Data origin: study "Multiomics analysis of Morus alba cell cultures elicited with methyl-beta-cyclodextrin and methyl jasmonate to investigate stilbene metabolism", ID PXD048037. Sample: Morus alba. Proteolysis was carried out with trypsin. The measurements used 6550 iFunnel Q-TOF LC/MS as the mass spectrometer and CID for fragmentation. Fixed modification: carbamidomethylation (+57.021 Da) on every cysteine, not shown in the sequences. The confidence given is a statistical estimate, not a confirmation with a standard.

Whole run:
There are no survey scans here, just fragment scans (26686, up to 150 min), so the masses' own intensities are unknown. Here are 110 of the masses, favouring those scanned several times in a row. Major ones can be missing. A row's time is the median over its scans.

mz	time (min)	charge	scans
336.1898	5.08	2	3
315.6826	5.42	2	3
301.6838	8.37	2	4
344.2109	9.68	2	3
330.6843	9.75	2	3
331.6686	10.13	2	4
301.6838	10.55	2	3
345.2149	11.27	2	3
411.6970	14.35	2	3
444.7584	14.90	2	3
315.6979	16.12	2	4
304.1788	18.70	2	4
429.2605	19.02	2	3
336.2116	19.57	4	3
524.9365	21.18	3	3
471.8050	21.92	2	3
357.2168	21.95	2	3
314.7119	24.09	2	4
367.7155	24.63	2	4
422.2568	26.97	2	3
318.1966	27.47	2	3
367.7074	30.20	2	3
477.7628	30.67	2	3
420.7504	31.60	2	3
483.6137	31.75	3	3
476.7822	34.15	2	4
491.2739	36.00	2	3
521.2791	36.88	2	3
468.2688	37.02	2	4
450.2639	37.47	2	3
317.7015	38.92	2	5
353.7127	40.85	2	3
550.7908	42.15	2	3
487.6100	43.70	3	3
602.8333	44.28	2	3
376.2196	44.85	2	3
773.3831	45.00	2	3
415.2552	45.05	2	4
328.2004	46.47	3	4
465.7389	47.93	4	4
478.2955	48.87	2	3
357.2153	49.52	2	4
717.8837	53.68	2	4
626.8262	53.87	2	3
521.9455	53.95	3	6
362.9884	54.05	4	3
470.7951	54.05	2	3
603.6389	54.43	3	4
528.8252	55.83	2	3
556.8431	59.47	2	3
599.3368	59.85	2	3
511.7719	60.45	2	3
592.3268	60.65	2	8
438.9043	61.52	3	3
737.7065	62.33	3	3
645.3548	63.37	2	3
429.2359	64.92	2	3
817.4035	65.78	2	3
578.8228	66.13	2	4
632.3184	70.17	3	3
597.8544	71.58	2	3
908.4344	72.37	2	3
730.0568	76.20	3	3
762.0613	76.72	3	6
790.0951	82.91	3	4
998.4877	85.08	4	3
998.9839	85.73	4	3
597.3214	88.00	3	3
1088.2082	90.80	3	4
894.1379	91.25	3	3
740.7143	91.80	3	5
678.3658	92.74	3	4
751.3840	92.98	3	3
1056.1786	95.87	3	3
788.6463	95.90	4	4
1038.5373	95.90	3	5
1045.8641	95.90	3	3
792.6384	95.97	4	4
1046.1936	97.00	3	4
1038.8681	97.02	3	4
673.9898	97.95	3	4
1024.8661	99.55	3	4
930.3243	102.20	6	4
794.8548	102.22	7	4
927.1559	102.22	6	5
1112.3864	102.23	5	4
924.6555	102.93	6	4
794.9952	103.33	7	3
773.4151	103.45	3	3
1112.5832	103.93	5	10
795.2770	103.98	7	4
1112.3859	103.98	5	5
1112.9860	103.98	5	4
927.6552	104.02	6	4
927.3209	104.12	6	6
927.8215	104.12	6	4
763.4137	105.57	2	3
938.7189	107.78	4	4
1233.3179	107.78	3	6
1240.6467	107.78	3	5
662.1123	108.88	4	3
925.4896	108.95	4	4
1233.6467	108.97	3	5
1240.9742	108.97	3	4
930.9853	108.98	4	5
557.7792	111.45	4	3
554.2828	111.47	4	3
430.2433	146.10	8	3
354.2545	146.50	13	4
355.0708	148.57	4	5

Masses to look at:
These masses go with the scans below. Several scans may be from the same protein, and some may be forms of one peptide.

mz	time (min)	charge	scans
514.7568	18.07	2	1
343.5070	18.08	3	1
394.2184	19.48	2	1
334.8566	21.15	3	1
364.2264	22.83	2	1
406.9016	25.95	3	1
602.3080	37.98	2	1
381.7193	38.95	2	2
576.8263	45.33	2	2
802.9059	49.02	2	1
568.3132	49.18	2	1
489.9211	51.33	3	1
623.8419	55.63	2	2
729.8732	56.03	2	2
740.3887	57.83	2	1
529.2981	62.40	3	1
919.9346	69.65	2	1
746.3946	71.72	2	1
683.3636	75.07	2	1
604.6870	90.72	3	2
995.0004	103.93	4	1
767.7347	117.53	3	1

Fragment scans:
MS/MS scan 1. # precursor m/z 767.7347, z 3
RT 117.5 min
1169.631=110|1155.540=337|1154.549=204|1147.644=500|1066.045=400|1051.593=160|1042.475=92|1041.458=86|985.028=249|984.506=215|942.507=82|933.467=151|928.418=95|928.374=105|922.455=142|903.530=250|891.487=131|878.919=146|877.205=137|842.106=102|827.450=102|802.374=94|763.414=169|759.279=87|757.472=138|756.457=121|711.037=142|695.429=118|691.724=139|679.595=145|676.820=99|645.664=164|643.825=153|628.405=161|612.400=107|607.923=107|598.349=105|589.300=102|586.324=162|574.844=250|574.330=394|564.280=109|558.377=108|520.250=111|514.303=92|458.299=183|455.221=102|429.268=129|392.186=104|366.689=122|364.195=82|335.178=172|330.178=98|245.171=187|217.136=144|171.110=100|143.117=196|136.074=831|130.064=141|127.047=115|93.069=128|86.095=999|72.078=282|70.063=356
Labelled peaks: 458.299 [y4] | 628.405 [y6 +AV] | 756.457 [y7 +Q] | 903.530 [y8 +F] | 1147.644 [y10 +PF] | 574.330 [y10++] | 827.450 [y14++] | 891.487 [y15++ +Q] | 984.506 [y16++ +W] | 1066.045 [y17++ +Y] | 711.037 [y17+++] | 171.110 [b2 +GI] | 520.250 [b4 +YW] | 928.374 [b7 +QE(+21.98)E] | 1041.458 [b8 +L] | 1154.549 [b9 +I] | 143.117 [a2] | 70.063 [immonium P] | 72.078 [immonium V] | 86.095 [immonium L/I] | 136.074 [immonium Y]
Leading candidate: GIYWQEELIPFFQAVTLPK with a sodium ion in place of a proton (+21.982 Da) (unlocalised) (0.90)
Protein: UDP-arabinopyranose mutase (L484_007366, W9QXM6, Morus notabilis)

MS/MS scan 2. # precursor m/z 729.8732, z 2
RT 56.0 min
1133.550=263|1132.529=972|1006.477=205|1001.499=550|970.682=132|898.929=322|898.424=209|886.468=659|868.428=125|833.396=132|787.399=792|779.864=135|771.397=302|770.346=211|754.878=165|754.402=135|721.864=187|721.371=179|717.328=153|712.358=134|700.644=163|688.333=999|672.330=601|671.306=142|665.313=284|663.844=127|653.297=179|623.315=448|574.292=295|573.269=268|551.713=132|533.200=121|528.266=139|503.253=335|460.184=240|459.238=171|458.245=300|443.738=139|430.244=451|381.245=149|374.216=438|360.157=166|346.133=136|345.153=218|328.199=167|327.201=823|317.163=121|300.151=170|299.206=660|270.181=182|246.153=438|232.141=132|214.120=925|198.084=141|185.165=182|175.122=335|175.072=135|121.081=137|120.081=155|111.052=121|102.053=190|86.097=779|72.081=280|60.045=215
Labelled peaks: 175.122 [y1 +R] | 246.153 [y2 +A] | 374.216 [y3 +Q] | 503.253 [y4 +E] | 574.292 [y5 +A] | 688.333 [y6 +N] | 787.399 [y7 +V] | 886.468 [y8 +V] | 443.738 [y8++] | 1001.499 [y9 +D] | 1132.529 [y10 +M] | 623.315 [y11++ +I] | 214.120 [b3 +GGV] | 327.201 [b4 +I] | 458.245 [b5 +M] | 573.269 [b6 +D] | 672.330 [b7 +V] | 771.397 [b8 +V] | 671.306 [y6-NH3] | 663.844 [y12-H2O++] | 868.428 [b9-NH3] | 299.206 [a4] | 430.244 [a5] | 721.371 [precursor-NH3++] | 270.181 [int(GVI)] | 360.157 [int(IMD)] | 72.081 [immonium V] | 86.097 [immonium L/I] | 102.053 [immonium E]
Leading candidate: GGVIMDVVNAEQAR (0.99)
Protein: pyridoxal 5'-phosphate synthase (glutamine hydrolyzing) (L484_022003, W9RXB1, Morus notabilis)

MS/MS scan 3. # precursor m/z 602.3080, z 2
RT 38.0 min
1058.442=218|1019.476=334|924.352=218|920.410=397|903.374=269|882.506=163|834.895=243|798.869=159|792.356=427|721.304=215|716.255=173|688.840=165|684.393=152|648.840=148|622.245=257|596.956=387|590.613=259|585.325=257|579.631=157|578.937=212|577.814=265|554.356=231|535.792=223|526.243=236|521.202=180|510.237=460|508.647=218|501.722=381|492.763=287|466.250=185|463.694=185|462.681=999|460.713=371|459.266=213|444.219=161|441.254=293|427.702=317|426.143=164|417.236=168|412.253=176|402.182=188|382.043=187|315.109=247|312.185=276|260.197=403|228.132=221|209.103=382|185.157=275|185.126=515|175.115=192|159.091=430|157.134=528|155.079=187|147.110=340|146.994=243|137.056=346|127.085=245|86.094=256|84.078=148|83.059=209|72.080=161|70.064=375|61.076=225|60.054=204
Labelled peaks: 521.202 [y4] | 622.245 [y5 +T] | 721.304 [y6 +V] | 792.356 [y7 +A] | 920.410 [y8 +Q] | 460.713 [y8++] | 1019.476 [y9 +V] | 510.237 [y9++] | 185.126 [b2 +AI] | 412.253 [b4 +VQ] | 535.792 [b10++] | 903.374 [y8-NH3] | 501.722 [y9-NH3++] | 157.134 [a2] | 72.080 [immonium V] | 86.094 [immonium L/I]
Leading candidate: AIVQAVTHYSD (0.99)
Protein: pyridoxal 5'-phosphate synthase (glutamine hydrolyzing) (L484_022003, W9RXB1, Morus notabilis)

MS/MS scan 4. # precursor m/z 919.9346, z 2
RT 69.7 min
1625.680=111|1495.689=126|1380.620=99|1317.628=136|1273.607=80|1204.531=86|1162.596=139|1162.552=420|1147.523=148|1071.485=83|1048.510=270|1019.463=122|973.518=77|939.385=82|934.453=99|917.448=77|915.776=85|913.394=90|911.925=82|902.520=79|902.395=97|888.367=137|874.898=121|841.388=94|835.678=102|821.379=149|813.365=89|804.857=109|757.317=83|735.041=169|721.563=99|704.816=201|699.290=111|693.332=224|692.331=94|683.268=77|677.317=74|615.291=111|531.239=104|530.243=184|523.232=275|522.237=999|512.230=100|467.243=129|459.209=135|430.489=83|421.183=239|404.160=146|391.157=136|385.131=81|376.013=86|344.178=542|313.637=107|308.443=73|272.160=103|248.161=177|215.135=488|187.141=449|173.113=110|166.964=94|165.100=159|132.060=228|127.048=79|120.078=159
Labelled peaks: 421.183 [y3 +CNK] | 522.237 [y4 +T] | 692.331 [y6 +GI] | 821.379 [y7 +E] | 934.453 [y8 +L] | 1048.510 [y9 +N] | 1162.552 [y10 +N] | 1495.689 [y13 +DAF] | 215.135 [b2 +TL] | 344.178 [b3 +E] | 459.209 [b4 +D] | 530.243 [b5 +A] | 677.317 [b6 +F] | 1147.523 [b10] | 1204.531 [b11 +G] | 1317.628 [b12 +I] | 404.160 [y3-NH3] | 917.448 [y8-NH3] | 512.230 [b5-H2O] | 888.367 [b8-NH3] | 187.141 [a2] | 272.160 [int(GIT)]
Leading candidate: TLEDAFNNLEGITCNK (0.99)
Protein: alanine transaminase (L484_017993, W9RA79, Morus notabilis)

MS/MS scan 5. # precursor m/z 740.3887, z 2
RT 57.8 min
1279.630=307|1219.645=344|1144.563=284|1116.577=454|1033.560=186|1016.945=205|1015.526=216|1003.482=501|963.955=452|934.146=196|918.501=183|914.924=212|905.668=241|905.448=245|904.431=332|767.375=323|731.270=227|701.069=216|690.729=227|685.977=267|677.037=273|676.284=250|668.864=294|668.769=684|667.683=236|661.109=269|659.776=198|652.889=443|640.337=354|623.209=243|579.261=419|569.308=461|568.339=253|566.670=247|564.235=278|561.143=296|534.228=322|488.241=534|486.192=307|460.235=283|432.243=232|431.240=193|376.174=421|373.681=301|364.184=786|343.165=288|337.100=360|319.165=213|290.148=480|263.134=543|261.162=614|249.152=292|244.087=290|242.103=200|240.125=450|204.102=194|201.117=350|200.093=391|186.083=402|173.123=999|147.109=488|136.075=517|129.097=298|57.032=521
Labelled peaks: 147.109 [y1 +K] | 376.174 [y3 +DN] | 904.431 [y8] | 1003.482 [y9 +V] | 1116.577 [y10 +L] | 1279.630 [y11 +Y] | 640.337 [y11++] | 364.184 [b3 +TVY] | 1033.560 [b9] | 1015.526 [b9-H2O] | 136.075 [immonium Y]
Leading candidate: TVYLVDQLTADNK (0.90)
Protein: Pollen-specific protein SF3 (L484_004943, W9S883, Morus notabilis)

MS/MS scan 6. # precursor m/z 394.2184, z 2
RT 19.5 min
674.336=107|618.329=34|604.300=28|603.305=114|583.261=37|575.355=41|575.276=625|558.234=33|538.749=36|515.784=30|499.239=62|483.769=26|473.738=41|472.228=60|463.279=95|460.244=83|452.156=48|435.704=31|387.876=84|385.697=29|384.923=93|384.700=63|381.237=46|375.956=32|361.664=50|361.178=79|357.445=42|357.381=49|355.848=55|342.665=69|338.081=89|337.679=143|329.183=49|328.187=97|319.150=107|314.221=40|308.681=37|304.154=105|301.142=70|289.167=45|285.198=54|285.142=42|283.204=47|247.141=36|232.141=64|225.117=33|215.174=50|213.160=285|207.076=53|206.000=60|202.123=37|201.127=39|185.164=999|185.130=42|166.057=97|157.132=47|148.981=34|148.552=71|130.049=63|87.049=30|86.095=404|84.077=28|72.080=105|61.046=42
Labelled peaks: 232.141 [y2 +GR] | 361.178 [y3 +E] | 460.244 [y4 +V] | 575.276 [y5 +D] | 674.336 [y6 +V] | 337.679 [y6++] | 213.160 [b2 +LV] | 328.187 [b3 +D] | 185.164 [a2] | 72.080 [immonium V] | 86.095 [immonium L/I]
Leading candidate: LVDVEGR (0.98)
Protein: acetylornithine transaminase (L484_016256, W9R2Z0, Morus notabilis)

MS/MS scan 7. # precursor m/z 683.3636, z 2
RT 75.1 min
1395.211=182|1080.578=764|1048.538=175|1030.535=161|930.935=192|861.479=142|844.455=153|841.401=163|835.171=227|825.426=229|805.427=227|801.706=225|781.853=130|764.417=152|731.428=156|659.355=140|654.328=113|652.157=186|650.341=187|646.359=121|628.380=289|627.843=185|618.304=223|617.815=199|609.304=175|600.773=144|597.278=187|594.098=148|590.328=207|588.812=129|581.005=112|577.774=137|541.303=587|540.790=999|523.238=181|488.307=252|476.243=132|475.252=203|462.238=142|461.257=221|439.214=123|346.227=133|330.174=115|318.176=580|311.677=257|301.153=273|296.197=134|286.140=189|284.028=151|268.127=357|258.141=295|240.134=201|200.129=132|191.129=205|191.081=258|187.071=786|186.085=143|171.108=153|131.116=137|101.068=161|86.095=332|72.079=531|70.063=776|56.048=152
Labelled peaks: 318.176 [y2 +WL] | 1080.578 [y10] | 540.790 [y10++] | 590.328 [y11++ +V] | 187.071 [b2 +EG] | 286.140 [b3 +V] | 1048.538 [b11] | 617.815 [b12++ +W] | 268.127 [b3-H2O] | 1030.535 [b11-H2O] | 258.141 [a3] | 70.063 [immonium P] | 72.079 [immonium V] | 86.095 [immonium L/I]
Leading candidate: EGVPTAVSHGLWL (0.45)
Protein: UDP-arabinopyranose mutase (L484_007366, W9QXM6, Morus notabilis), if the peptide is right

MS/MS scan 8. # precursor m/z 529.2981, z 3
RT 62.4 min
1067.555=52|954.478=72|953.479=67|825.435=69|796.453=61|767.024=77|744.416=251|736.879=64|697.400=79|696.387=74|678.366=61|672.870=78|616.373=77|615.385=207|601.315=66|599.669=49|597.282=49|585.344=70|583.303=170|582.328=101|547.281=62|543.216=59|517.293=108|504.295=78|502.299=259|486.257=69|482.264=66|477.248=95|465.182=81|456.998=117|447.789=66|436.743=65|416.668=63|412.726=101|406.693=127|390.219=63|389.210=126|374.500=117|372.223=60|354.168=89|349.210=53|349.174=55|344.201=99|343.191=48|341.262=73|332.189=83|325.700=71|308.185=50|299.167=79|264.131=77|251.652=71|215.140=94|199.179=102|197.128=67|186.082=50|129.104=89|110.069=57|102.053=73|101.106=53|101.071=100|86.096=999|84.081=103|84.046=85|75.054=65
Labelled peaks: 332.189 [y3 +QGK] | 389.210 [y4 +G] | 502.299 [y5 +I] | 251.652 [y5++] | 615.385 [y6 +I] | 744.416 [y7 +E] | 436.743 [y8++ +Q] | 601.315 [b5] | 486.257 [b8++ +LQE] | 482.264 [b4-H2O] | 583.303 [b5-H2O] | 696.387 [b6-H2O] | 825.435 [b7-NH3] | 412.726 [b7-H2O++] | 953.479 [b8-H2O] | 954.478 [b8-NH3] | 477.248 [b8-H2O++] | 1067.555 [b9-NH3] | 215.140 [a2] | 84.081 [immonium K-NH3] | 86.096 [immonium L/I] | 101.071 [immonium Q] | 101.106 [immonium K]
Leading candidate: ELKETLQEIIGQGK (0.99)
Protein: ATP synthase subunit O (L484_012522, W9QMG5, Morus notabilis)

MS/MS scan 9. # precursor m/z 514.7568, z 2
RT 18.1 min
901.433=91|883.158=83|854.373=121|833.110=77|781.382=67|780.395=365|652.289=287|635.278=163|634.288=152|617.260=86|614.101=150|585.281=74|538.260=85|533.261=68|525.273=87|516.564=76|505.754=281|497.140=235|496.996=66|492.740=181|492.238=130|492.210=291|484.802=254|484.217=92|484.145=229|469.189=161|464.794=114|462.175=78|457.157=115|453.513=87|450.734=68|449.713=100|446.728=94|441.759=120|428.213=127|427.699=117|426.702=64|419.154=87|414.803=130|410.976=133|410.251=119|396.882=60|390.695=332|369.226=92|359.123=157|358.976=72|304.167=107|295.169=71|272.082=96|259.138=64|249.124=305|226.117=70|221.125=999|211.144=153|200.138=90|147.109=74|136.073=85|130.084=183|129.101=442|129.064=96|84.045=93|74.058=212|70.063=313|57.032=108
Labelled peaks: 147.109 [y1 +K] | 652.289 [y5] | 780.395 [y6 +K] | 390.695 [y6++] | 249.124 [b2 +TF] | 492.238 [b4 +KD] | 129.101 [y1-H2O] | 130.084 [y1-NH3] | 634.288 [y5-H2O] | 635.278 [y5-NH3] | 74.058 [a1] | 221.125 [a2] | 505.754 [precursor-H2O++] | 84.045 [immonium E-H2O]
Leading candidate: TFKDENFK (0.90)
Protein: Peptidyl-prolyl cis-trans isomerase (L484_017475, W9QW97, Morus notabilis)

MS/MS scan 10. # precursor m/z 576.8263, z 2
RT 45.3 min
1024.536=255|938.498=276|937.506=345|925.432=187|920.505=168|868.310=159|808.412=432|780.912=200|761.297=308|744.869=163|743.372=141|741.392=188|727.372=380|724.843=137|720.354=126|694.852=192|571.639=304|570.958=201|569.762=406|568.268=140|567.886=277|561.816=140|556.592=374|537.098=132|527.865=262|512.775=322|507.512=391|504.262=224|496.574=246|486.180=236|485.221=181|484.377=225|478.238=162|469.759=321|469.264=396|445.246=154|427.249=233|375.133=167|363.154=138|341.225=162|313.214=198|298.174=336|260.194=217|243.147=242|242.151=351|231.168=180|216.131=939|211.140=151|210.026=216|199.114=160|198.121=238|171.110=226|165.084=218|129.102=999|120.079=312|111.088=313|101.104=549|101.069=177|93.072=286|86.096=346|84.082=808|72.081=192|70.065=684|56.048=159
Labelled peaks: 727.372 [y6] | 937.506 [y8 +PL] | 469.264 [y8++] | 1024.536 [y9 +S] | 512.775 [y9++] | 216.131 [b2 +KS] | 129.102 [y1-H2O] | 504.262 [y9-NH3++] | 198.121 [b2-H2O] | 298.174 [int(SPL)] | 70.065 [immonium P] | 86.096 [immonium L/I] | 101.069 [immonium Q] | 120.079 [immonium F]
Leading candidate: KSPLFSQFAK (0.90)
Protein: ATP synthase subunit O (L484_012522, W9QMG5, Morus notabilis)

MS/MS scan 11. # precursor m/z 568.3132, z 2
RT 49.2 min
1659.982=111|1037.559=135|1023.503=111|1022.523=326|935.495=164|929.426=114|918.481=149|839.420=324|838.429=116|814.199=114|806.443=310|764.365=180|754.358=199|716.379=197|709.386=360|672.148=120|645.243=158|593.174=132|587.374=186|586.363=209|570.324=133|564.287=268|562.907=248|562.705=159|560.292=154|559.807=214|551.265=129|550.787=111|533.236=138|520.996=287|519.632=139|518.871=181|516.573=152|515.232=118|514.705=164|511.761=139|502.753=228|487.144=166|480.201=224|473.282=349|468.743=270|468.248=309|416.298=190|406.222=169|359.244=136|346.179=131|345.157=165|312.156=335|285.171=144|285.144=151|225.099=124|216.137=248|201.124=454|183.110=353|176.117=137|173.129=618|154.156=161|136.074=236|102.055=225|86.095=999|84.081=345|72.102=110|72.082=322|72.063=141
Labelled peaks: 359.244 [y3 +LAR] | 473.282 [y4 +N] | 586.363 [y5 +L] | 806.443 [y7 +GY] | 935.495 [y8 +E] | 468.248 [y8++] | 1022.523 [y9 +S] | 511.761 [y9++] | 201.124 [b2 +LS] | 285.171 [y5-NH3++] | 918.481 [y8-NH3] | 502.753 [y9-H2O++] | 183.110 [b2-H2O] | 312.156 [b3-H2O] | 173.129 [a2] | 559.807 [precursor-NH3++] | 86.095 [immonium L/I] | 102.055 [immonium E] | 136.074 [immonium Y]
Leading candidate: LSEGYLNLAR (0.99)
Protein: 26S proteasome non-ATPase regulatory subunit 2 homolog (L484_001328, W9RE24, Morus notabilis)

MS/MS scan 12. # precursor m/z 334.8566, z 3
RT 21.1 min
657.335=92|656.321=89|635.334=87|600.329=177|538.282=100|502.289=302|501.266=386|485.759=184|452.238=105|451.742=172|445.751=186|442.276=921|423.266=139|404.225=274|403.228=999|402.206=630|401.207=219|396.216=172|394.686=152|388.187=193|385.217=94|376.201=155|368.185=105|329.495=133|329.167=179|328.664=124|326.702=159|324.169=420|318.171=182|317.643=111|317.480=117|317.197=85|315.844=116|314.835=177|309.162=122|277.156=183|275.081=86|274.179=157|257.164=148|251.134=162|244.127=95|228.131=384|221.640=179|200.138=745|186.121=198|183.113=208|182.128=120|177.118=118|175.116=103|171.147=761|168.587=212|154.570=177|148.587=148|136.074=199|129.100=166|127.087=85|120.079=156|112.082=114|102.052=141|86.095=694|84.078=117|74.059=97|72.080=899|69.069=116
Labelled peaks: 175.116 [y1 +R] | 274.179 [y2 +V] | 403.228 [y3 +E] | 502.289 [y4 +V] | 186.121 [b2 +KG] | 388.187 [b4 +SD] | 501.266 [b5 +L] | 251.134 [b5++] | 600.329 [b6 +V] | 257.164 [y2-NH3] | 385.217 [y3-H2O] | 72.080 [immonium V] | 86.095 [immonium L/I]
Leading candidate: KGSDLVEVR (0.90)
Protein: Pyruvate kinase (L484_002343, W9RZ26, Morus notabilis)

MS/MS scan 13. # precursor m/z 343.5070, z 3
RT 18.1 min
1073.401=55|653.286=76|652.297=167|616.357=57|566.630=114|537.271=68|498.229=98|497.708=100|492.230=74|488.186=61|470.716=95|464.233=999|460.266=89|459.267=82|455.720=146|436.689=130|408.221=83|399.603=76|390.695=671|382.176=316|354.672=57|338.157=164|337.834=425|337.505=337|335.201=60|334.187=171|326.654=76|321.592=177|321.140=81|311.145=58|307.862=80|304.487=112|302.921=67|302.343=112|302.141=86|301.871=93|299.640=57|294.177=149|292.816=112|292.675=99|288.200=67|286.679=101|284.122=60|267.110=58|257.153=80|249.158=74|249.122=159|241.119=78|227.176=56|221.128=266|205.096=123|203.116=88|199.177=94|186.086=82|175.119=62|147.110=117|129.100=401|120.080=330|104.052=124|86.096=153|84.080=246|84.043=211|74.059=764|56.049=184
The same neutral mass as scan 9, in a different charge state and at about the same time. Recurring here: scan 9's b2, y1, y5 and y6++.
Labelled peaks: 147.110 [y1 +K] | 74.059 [y1++] | 294.177 [y2 +F] | 408.221 [y3 +N] | 537.271 [y4 +E] | 652.297 [y5 +D] | 326.654 [y5++] | 390.695 [y6++ +K] | 464.233 [y7++ +F] | 249.122 [b2 +TF] | 311.145 [b5++ +KDE] | 129.100 [y1-H2O] | 382.176 [y6-NH3++] | 455.720 [y7-NH3++] | 302.141 [b5-H2O++] | 221.128 [a2] | 337.505 [precursor-H2O+++] | 337.834 [precursor-NH3+++] | 84.043 [immonium E-H2O] | 84.080 [immonium K-NH3] | 120.080 [immonium F]
Leading candidate: TFKDENFK (0.99)
Protein: Peptidyl-prolyl cis-trans isomerase (L484_017475, W9QW97, Morus notabilis)

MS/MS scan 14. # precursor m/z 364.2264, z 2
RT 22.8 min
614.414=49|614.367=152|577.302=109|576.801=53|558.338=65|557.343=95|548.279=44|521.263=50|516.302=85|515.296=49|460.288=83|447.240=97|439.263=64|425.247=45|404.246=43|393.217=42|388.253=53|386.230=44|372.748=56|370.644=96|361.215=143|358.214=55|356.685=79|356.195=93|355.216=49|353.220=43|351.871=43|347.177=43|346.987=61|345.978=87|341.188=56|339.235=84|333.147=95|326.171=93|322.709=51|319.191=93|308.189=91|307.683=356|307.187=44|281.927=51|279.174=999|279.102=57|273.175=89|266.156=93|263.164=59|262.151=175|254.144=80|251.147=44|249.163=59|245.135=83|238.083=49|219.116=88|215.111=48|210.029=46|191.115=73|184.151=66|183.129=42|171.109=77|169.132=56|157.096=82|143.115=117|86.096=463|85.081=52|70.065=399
Labelled peaks: 262.151 [y2 +SR] | 361.215 [y3 +V] | 460.288 [y4 +V] | 557.343 [y5 +P] | 279.174 [y5++] | 614.367 [y6 +G] | 307.683 [y6++] | 143.115 [a2] | 355.216 [precursor-H2O++] | 353.220 [int(GPVV)] | 70.065 [immonium P] | 86.096 [immonium L/I]
Leading candidate: LGPVVSR (0.98)
Protein: aminobutyraldehyde dehydrogenase (L484_004750, W9SJU7, Morus notabilis)

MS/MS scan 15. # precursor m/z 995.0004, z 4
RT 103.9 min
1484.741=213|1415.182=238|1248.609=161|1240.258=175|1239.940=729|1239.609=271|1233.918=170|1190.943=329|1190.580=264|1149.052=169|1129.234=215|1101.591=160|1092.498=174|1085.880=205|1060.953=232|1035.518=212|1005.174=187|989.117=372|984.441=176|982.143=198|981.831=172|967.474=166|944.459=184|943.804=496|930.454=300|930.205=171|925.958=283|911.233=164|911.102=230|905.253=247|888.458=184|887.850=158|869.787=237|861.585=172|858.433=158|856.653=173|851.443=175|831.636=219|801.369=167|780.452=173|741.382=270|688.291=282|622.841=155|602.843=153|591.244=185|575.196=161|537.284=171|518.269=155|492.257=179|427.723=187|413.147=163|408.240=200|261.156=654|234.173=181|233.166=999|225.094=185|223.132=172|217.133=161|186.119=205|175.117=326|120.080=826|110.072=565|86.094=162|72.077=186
Labelled peaks: 175.117 [y1 +R] | 741.382 [y6] | 427.723 [y7++ +I] | 1484.741 [y13] | 1248.609 [y23++] | 1415.182 [y26++ +PVH] | 943.804 [y26+++] | 1005.174 [y28+++ +AI] | 1085.880 [y30+++ +EI] | 1190.580 [y33+++ +GQE] | 1239.609 [y34+++ +F] | 261.156 [b2 +LF] | 1035.518 [b9] | 492.257 [y8-H2O++] | 233.166 [a2] | 86.094 [immonium L/I] | 110.072 [immonium H] | 120.080 [immonium F] | 1239.940 [y34+++ M+1]
Leading candidate: LFFGQEEIAIPVHSTIEAACAAHPTADVFINFASFR (0.90)
Protein: ATP citrate synthase (L484_009247, W9S3Z1, Morus notabilis)

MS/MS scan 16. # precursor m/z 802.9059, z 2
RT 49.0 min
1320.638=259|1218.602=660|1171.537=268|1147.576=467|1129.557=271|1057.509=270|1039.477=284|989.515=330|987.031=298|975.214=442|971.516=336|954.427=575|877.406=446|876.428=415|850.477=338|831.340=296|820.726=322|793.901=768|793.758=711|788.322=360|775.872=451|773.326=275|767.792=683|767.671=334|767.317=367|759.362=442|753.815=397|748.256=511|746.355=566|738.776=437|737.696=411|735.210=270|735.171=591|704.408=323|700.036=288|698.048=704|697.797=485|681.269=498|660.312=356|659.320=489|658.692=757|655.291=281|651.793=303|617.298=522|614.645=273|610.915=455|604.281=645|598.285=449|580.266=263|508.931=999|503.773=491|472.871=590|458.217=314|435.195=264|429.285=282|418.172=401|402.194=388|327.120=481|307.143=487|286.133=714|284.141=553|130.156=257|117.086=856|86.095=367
Labelled peaks: 307.143 [y2 +CK] | 435.195 [y3 +Q] | 876.428 [y7] | 989.515 [y8 +I] | 1147.576 [y10 +GT] | 1218.602 [y11 +A] | 746.355 [y14++ +GDT] | 458.217 [b5] | 1057.509 [b11] | 418.172 [y3-NH3] | 971.516 [y8-H2O] | 1129.557 [y10-H2O] | 598.285 [b7-H2O] | 793.901 [precursor-H2O++] | 86.095 [immonium L/I]
Leading candidate: IGDTAGTIDNVIQCK (0.99)
Protein: ATP citrate synthase (L484_009247, W9S3Z1, Morus notabilis)

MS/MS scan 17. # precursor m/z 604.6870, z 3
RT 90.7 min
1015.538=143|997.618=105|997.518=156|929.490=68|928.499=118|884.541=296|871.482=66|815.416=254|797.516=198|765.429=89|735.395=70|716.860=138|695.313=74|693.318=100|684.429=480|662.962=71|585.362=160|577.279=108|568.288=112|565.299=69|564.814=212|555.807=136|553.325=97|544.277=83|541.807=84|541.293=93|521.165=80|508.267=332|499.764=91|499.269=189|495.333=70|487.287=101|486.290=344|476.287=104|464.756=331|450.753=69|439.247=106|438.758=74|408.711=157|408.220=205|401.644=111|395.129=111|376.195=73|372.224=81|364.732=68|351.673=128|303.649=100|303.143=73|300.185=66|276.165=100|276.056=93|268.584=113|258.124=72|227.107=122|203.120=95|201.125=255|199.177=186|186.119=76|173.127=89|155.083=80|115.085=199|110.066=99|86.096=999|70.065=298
Labelled peaks: 486.290 [y4] | 585.362 [y5 +V] | 684.429 [y6 +V] | 797.516 [y7 +I] | 884.541 [y8 +S] | 997.618 [y9 +L] | 303.143 [b5++] | 351.673 [b6++ +P] | 815.416 [b7 +I] | 408.220 [b7++] | 928.499 [b8 +L] | 464.756 [b8++] | 1015.538 [b9 +S] | 508.267 [b9++] | 564.814 [b10++ +I] | 186.119 [y3-H2O++] | 997.518 [b9-H2O] | 499.269 [b9-H2O++] | 499.764 [b9-NH3++] | 555.807 [b10-H2O++] | 155.083 [int(PG)] | 173.127 [int(LS-CO)] | 201.125 [int(LS)] | 70.065 [immonium P] | 86.096 [immonium L/I]
Leading candidate: YRPGMPILSIVVPEIK (0.99)
Protein: Pyruvate kinase (L484_002343, W9RZ26, Morus notabilis)

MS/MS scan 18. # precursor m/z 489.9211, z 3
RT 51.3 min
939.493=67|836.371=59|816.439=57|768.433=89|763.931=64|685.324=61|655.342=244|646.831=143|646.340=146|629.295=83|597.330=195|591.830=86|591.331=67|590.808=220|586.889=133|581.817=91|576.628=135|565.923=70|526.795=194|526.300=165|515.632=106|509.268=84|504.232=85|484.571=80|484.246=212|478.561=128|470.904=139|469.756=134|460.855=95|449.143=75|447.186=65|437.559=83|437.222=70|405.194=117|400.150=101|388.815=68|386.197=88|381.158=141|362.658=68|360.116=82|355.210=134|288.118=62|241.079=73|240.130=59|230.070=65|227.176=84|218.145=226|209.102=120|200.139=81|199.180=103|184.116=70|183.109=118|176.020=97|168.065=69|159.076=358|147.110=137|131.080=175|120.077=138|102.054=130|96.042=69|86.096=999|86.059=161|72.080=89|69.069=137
Labelled peaks: 147.110 [y1 +K] | 355.210 [y3 +HA] | 484.246 [y4 +E] | 597.330 [y5 +L] | 469.756 [y8++ +NNI] | 526.300 [y9++ +L] | 590.808 [y10++ +E] | 655.342 [y11++ +E] | 159.076 [b2 +GT] | 288.118 [b3 +E] | 200.139 [y2-H2O] | 581.817 [y10-H2O++] | 646.340 [y11-H2O++] | 646.831 [y11-NH3++] | 131.080 [a2] | 199.180 [int(IL-CO)] | 209.102 [int(HA)] | 227.176 [int(IL)] | 86.096 [immonium L/I] | 102.054 [immonium E]
Leading candidate: GTEELNNILEHAK (0.99)
Protein: NADH dehydrogenase [ubiquinone] 1 alpha subcomplex subunit 6 (L484_023974, W9R0G7, Morus notabilis)

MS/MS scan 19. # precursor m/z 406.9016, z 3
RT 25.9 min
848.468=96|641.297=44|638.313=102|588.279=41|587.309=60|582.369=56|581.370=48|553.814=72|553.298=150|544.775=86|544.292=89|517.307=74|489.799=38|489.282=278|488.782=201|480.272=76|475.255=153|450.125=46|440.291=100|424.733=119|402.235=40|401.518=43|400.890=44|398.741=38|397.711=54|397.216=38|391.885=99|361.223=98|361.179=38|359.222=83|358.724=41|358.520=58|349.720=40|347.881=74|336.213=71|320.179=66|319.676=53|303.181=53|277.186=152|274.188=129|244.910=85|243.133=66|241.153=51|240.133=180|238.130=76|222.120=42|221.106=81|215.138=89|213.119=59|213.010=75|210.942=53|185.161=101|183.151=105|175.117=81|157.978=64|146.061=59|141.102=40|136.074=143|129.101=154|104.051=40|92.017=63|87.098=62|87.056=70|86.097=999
Labelled peaks: 175.117 [y1 +R] | 274.188 [y2 +V] | 361.223 [y3 +S] | 475.255 [y4 +N] | 848.468 [y7 +PIY] | 424.733 [y7++] | 488.782 [y8++ +K] | 553.298 [y9++ +E] | 243.133 [b2 +LE] | 581.370 [b5 +KPI] | 480.272 [y8-NH3++] | 544.292 [y9-H2O++] | 215.138 [a2] | 400.890 [precursor-H2O+++] | 86.097 [immonium L/I] | 87.056 [immonium N] | 136.074 [immonium Y]
Leading candidate: LEKPIYNSVR (0.99)
Protein: Methionine aminopeptidase 2 (L484_018122, W9QVB3, Morus notabilis)

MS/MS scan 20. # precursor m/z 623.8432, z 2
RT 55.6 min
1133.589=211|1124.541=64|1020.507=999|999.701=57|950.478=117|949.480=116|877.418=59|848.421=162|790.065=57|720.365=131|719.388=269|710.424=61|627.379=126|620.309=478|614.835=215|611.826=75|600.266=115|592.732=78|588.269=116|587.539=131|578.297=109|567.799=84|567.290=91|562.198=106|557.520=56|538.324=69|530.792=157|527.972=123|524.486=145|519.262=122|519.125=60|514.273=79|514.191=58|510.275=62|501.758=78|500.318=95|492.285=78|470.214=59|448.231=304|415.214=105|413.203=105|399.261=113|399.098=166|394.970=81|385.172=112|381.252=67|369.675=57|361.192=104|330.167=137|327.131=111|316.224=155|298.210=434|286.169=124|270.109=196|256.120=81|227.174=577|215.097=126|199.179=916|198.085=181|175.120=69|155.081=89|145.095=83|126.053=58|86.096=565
Labelled peaks: 175.120 [y1 +R] | 361.192 [y2 +W] | 448.231 [y3 +S] | 519.262 [y4 +A] | 620.309 [y5 +T] | 719.388 [y6 +V] | 848.421 [y7 +E] | 949.480 [y8 +T] | 1020.507 [y9 +A] | 1133.589 [y10 +L] | 227.174 [b2 +IL] | 298.210 [b3 +A] | 399.261 [b4 +T] | 627.379 [b6 +EV] | 501.758 [y9-H2O++] | 381.252 [b4-H2O] | 199.179 [a2] | 614.835 [precursor-H2O++] | 330.167 [int(TEV)] | 415.214 [int(LATE)] | 86.096 [immonium L/I] | 950.478 [y8 M+1]
Leading candidate: ILATEVTASWR (0.99)
Protein: Uricase (L484_012597, W9QVV0, Morus notabilis)

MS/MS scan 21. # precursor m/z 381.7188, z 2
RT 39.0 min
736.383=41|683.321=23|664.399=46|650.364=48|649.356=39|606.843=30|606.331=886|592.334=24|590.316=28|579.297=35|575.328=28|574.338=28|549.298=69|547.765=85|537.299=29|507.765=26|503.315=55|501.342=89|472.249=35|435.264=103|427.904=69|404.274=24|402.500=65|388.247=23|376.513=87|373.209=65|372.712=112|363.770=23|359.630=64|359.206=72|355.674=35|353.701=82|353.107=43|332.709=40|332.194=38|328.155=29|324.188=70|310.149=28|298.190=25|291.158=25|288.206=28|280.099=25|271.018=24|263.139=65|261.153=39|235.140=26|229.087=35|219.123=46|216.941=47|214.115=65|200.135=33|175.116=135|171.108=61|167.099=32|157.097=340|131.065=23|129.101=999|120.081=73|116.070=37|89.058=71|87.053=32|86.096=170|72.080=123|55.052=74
Labelled peaks: 175.116 [y1 +R] | 435.264 [y3 +FL] | 549.298 [y4 +N] | 606.331 [y5 +G] | 157.097 [b2 +GV] | 214.115 [b3 +G] | 328.155 [b4 +N] | 310.149 [b4-H2O] | 129.101 [a2] | 372.712 [precursor-H2O++] | 72.080 [immonium V] | 86.096 [immonium L/I] | 87.053 [immonium N] | 120.081 [immonium F]
Leading candidate: GVGNFLR (0.90)
Protein: NADH dehydrogenase [ubiquinone] 1 alpha subcomplex subunit 12 (L484_019693, W9QKF5, Morus notabilis)

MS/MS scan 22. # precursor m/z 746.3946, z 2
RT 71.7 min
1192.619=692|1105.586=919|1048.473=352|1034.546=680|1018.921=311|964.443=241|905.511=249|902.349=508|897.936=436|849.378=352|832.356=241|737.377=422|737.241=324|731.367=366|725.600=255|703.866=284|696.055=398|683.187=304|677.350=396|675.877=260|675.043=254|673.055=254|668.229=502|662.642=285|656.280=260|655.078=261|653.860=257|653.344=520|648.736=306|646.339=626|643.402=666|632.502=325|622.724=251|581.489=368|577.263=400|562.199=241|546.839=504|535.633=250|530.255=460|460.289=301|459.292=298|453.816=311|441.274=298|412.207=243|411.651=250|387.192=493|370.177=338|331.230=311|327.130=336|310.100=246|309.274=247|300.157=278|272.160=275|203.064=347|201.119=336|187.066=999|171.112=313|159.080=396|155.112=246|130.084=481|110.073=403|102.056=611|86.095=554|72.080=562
Labelled peaks: 331.230 [y3 +LAK] | 459.292 [y4 +Q] | 643.402 [y6 +AI] | 905.511 [y8 +DF] | 1034.546 [y9 +E] | 1105.586 [y10 +A] | 1192.619 [y11 +S] | 653.344 [y12++ +L] | 300.157 [b3 +GQ(+0.98)L] | 387.192 [b4 +S] | 849.378 [b8] | 130.084 [y1-NH3] | 272.160 [a3] | 737.377 [precursor-H2O++] | 86.095 [immonium L/I] | 102.056 [immonium E]
Leading candidate: GQ(+0.98)LSAEDFAIQLAK (0.98)
Protein: Uricase (L484_012597, W9QVV0, Morus notabilis)

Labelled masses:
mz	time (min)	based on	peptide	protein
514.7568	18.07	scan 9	TFKDENFK	Peptidyl-prolyl cis-trans isomerase (W9QW97)
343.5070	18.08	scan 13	TFKDENFK	Peptidyl-prolyl cis-trans isomerase (W9QW97)
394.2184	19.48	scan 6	LVDVEGR	acetylornithine transaminase (W9R2Z0)
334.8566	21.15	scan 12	KGSDLVEVR	Pyruvate kinase (W9RZ26)
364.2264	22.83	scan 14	LGPVVSR	aminobutyraldehyde dehydrogenase (W9SJU7)
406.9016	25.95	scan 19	LEKPIYNSVR	Methionine aminopeptidase 2 (W9QVB3)
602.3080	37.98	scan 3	AIVQAVTHYSD	pyridoxal 5'-phosphate synthase (glutamine hydrolyzing) (W9RXB1)
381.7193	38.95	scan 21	GVGNFLR	NADH dehydrogenase [ubiquinone] 1 alpha subcomplex subunit 12 (W9QKF5)
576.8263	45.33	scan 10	KSPLFSQFAK	ATP synthase subunit O (W9QMG5)
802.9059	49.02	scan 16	IGDTAGTIDNVIQCK	ATP citrate synthase (W9S3Z1)
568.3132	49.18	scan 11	LSEGYLNLAR	26S proteasome non-ATPase regulatory subunit 2 homolog (W9RE24)
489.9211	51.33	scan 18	GTEELNNILEHAK	NADH dehydrogenase [ubiquinone] 1 alpha subcomplex subunit 6 (W9R0G7)
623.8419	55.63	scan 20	ILATEVTASWR	Uricase (W9QVV0)
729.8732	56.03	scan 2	GGVIMDVVNAEQAR	pyridoxal 5'-phosphate synthase (glutamine hydrolyzing) (W9RXB1)
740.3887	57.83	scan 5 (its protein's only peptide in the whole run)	TVYLVDQLTADNK	Pollen-specific protein SF3 (W9S883) (rests on one peptide)
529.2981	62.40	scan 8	ELKETLQEIIGQGK	ATP synthase subunit O (W9QMG5)
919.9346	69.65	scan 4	TLEDAFNNLEGITCNK	alanine transaminase (W9RA79)
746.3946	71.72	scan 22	GQ(+0.98)LSAEDFAIQLAK	Uricase (W9QVV0)
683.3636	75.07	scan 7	EGVPTAVSHGLWL (only a guess)	UDP-arabinopyranose mutase (W9QXM6), if the peptide is right
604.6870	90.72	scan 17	YRPGMPILSIVVPEIK	Pyruvate kinase (W9RZ26)
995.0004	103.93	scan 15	LFFGQEEIAIPVHSTIEAACAAHPTADVFINFASFR	ATP citrate synthase (W9S3Z1)
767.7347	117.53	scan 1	GIYWQEELIPFFQAVTLPK with a sodium ion in place of a proton (+21.982 Da) (unlocalised)	UDP-arabinopyranose mutase (W9QXM6)

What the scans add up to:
- Scans 2 and 3: 2 peptides of pyridoxal 5'-phosphate synthase (glutamine hydrolyzing) (L484_022003, W9RXB1, Morus notabilis). These scans cover residues 36-49 and 267-277 of its 310 residues.
- Scans 8 and 10: 2 peptides of ATP synthase subunit O (L484_012522, W9QMG5, Morus notabilis). These scans cover residues 137-146 and 223-236 of its 285 residues.
- Scans 12 and 17: 2 peptides of Pyruvate kinase (L484_002343, W9RZ26, Morus notabilis). These scans cover residues 213-221 and 410-425 of its 506 residues.
- Scans 15 and 16: 2 peptides of ATP citrate synthase (L484_009247, W9S3Z1, Morus notabilis). These scans cover residues 54-89 and 149-163 of its 608 residues.
- Scans 20 and 22: 2 peptides of Uricase (L484_012597, W9QVV0, Morus notabilis). These scans cover residues 78-91 and 182-192 of its 307 residues.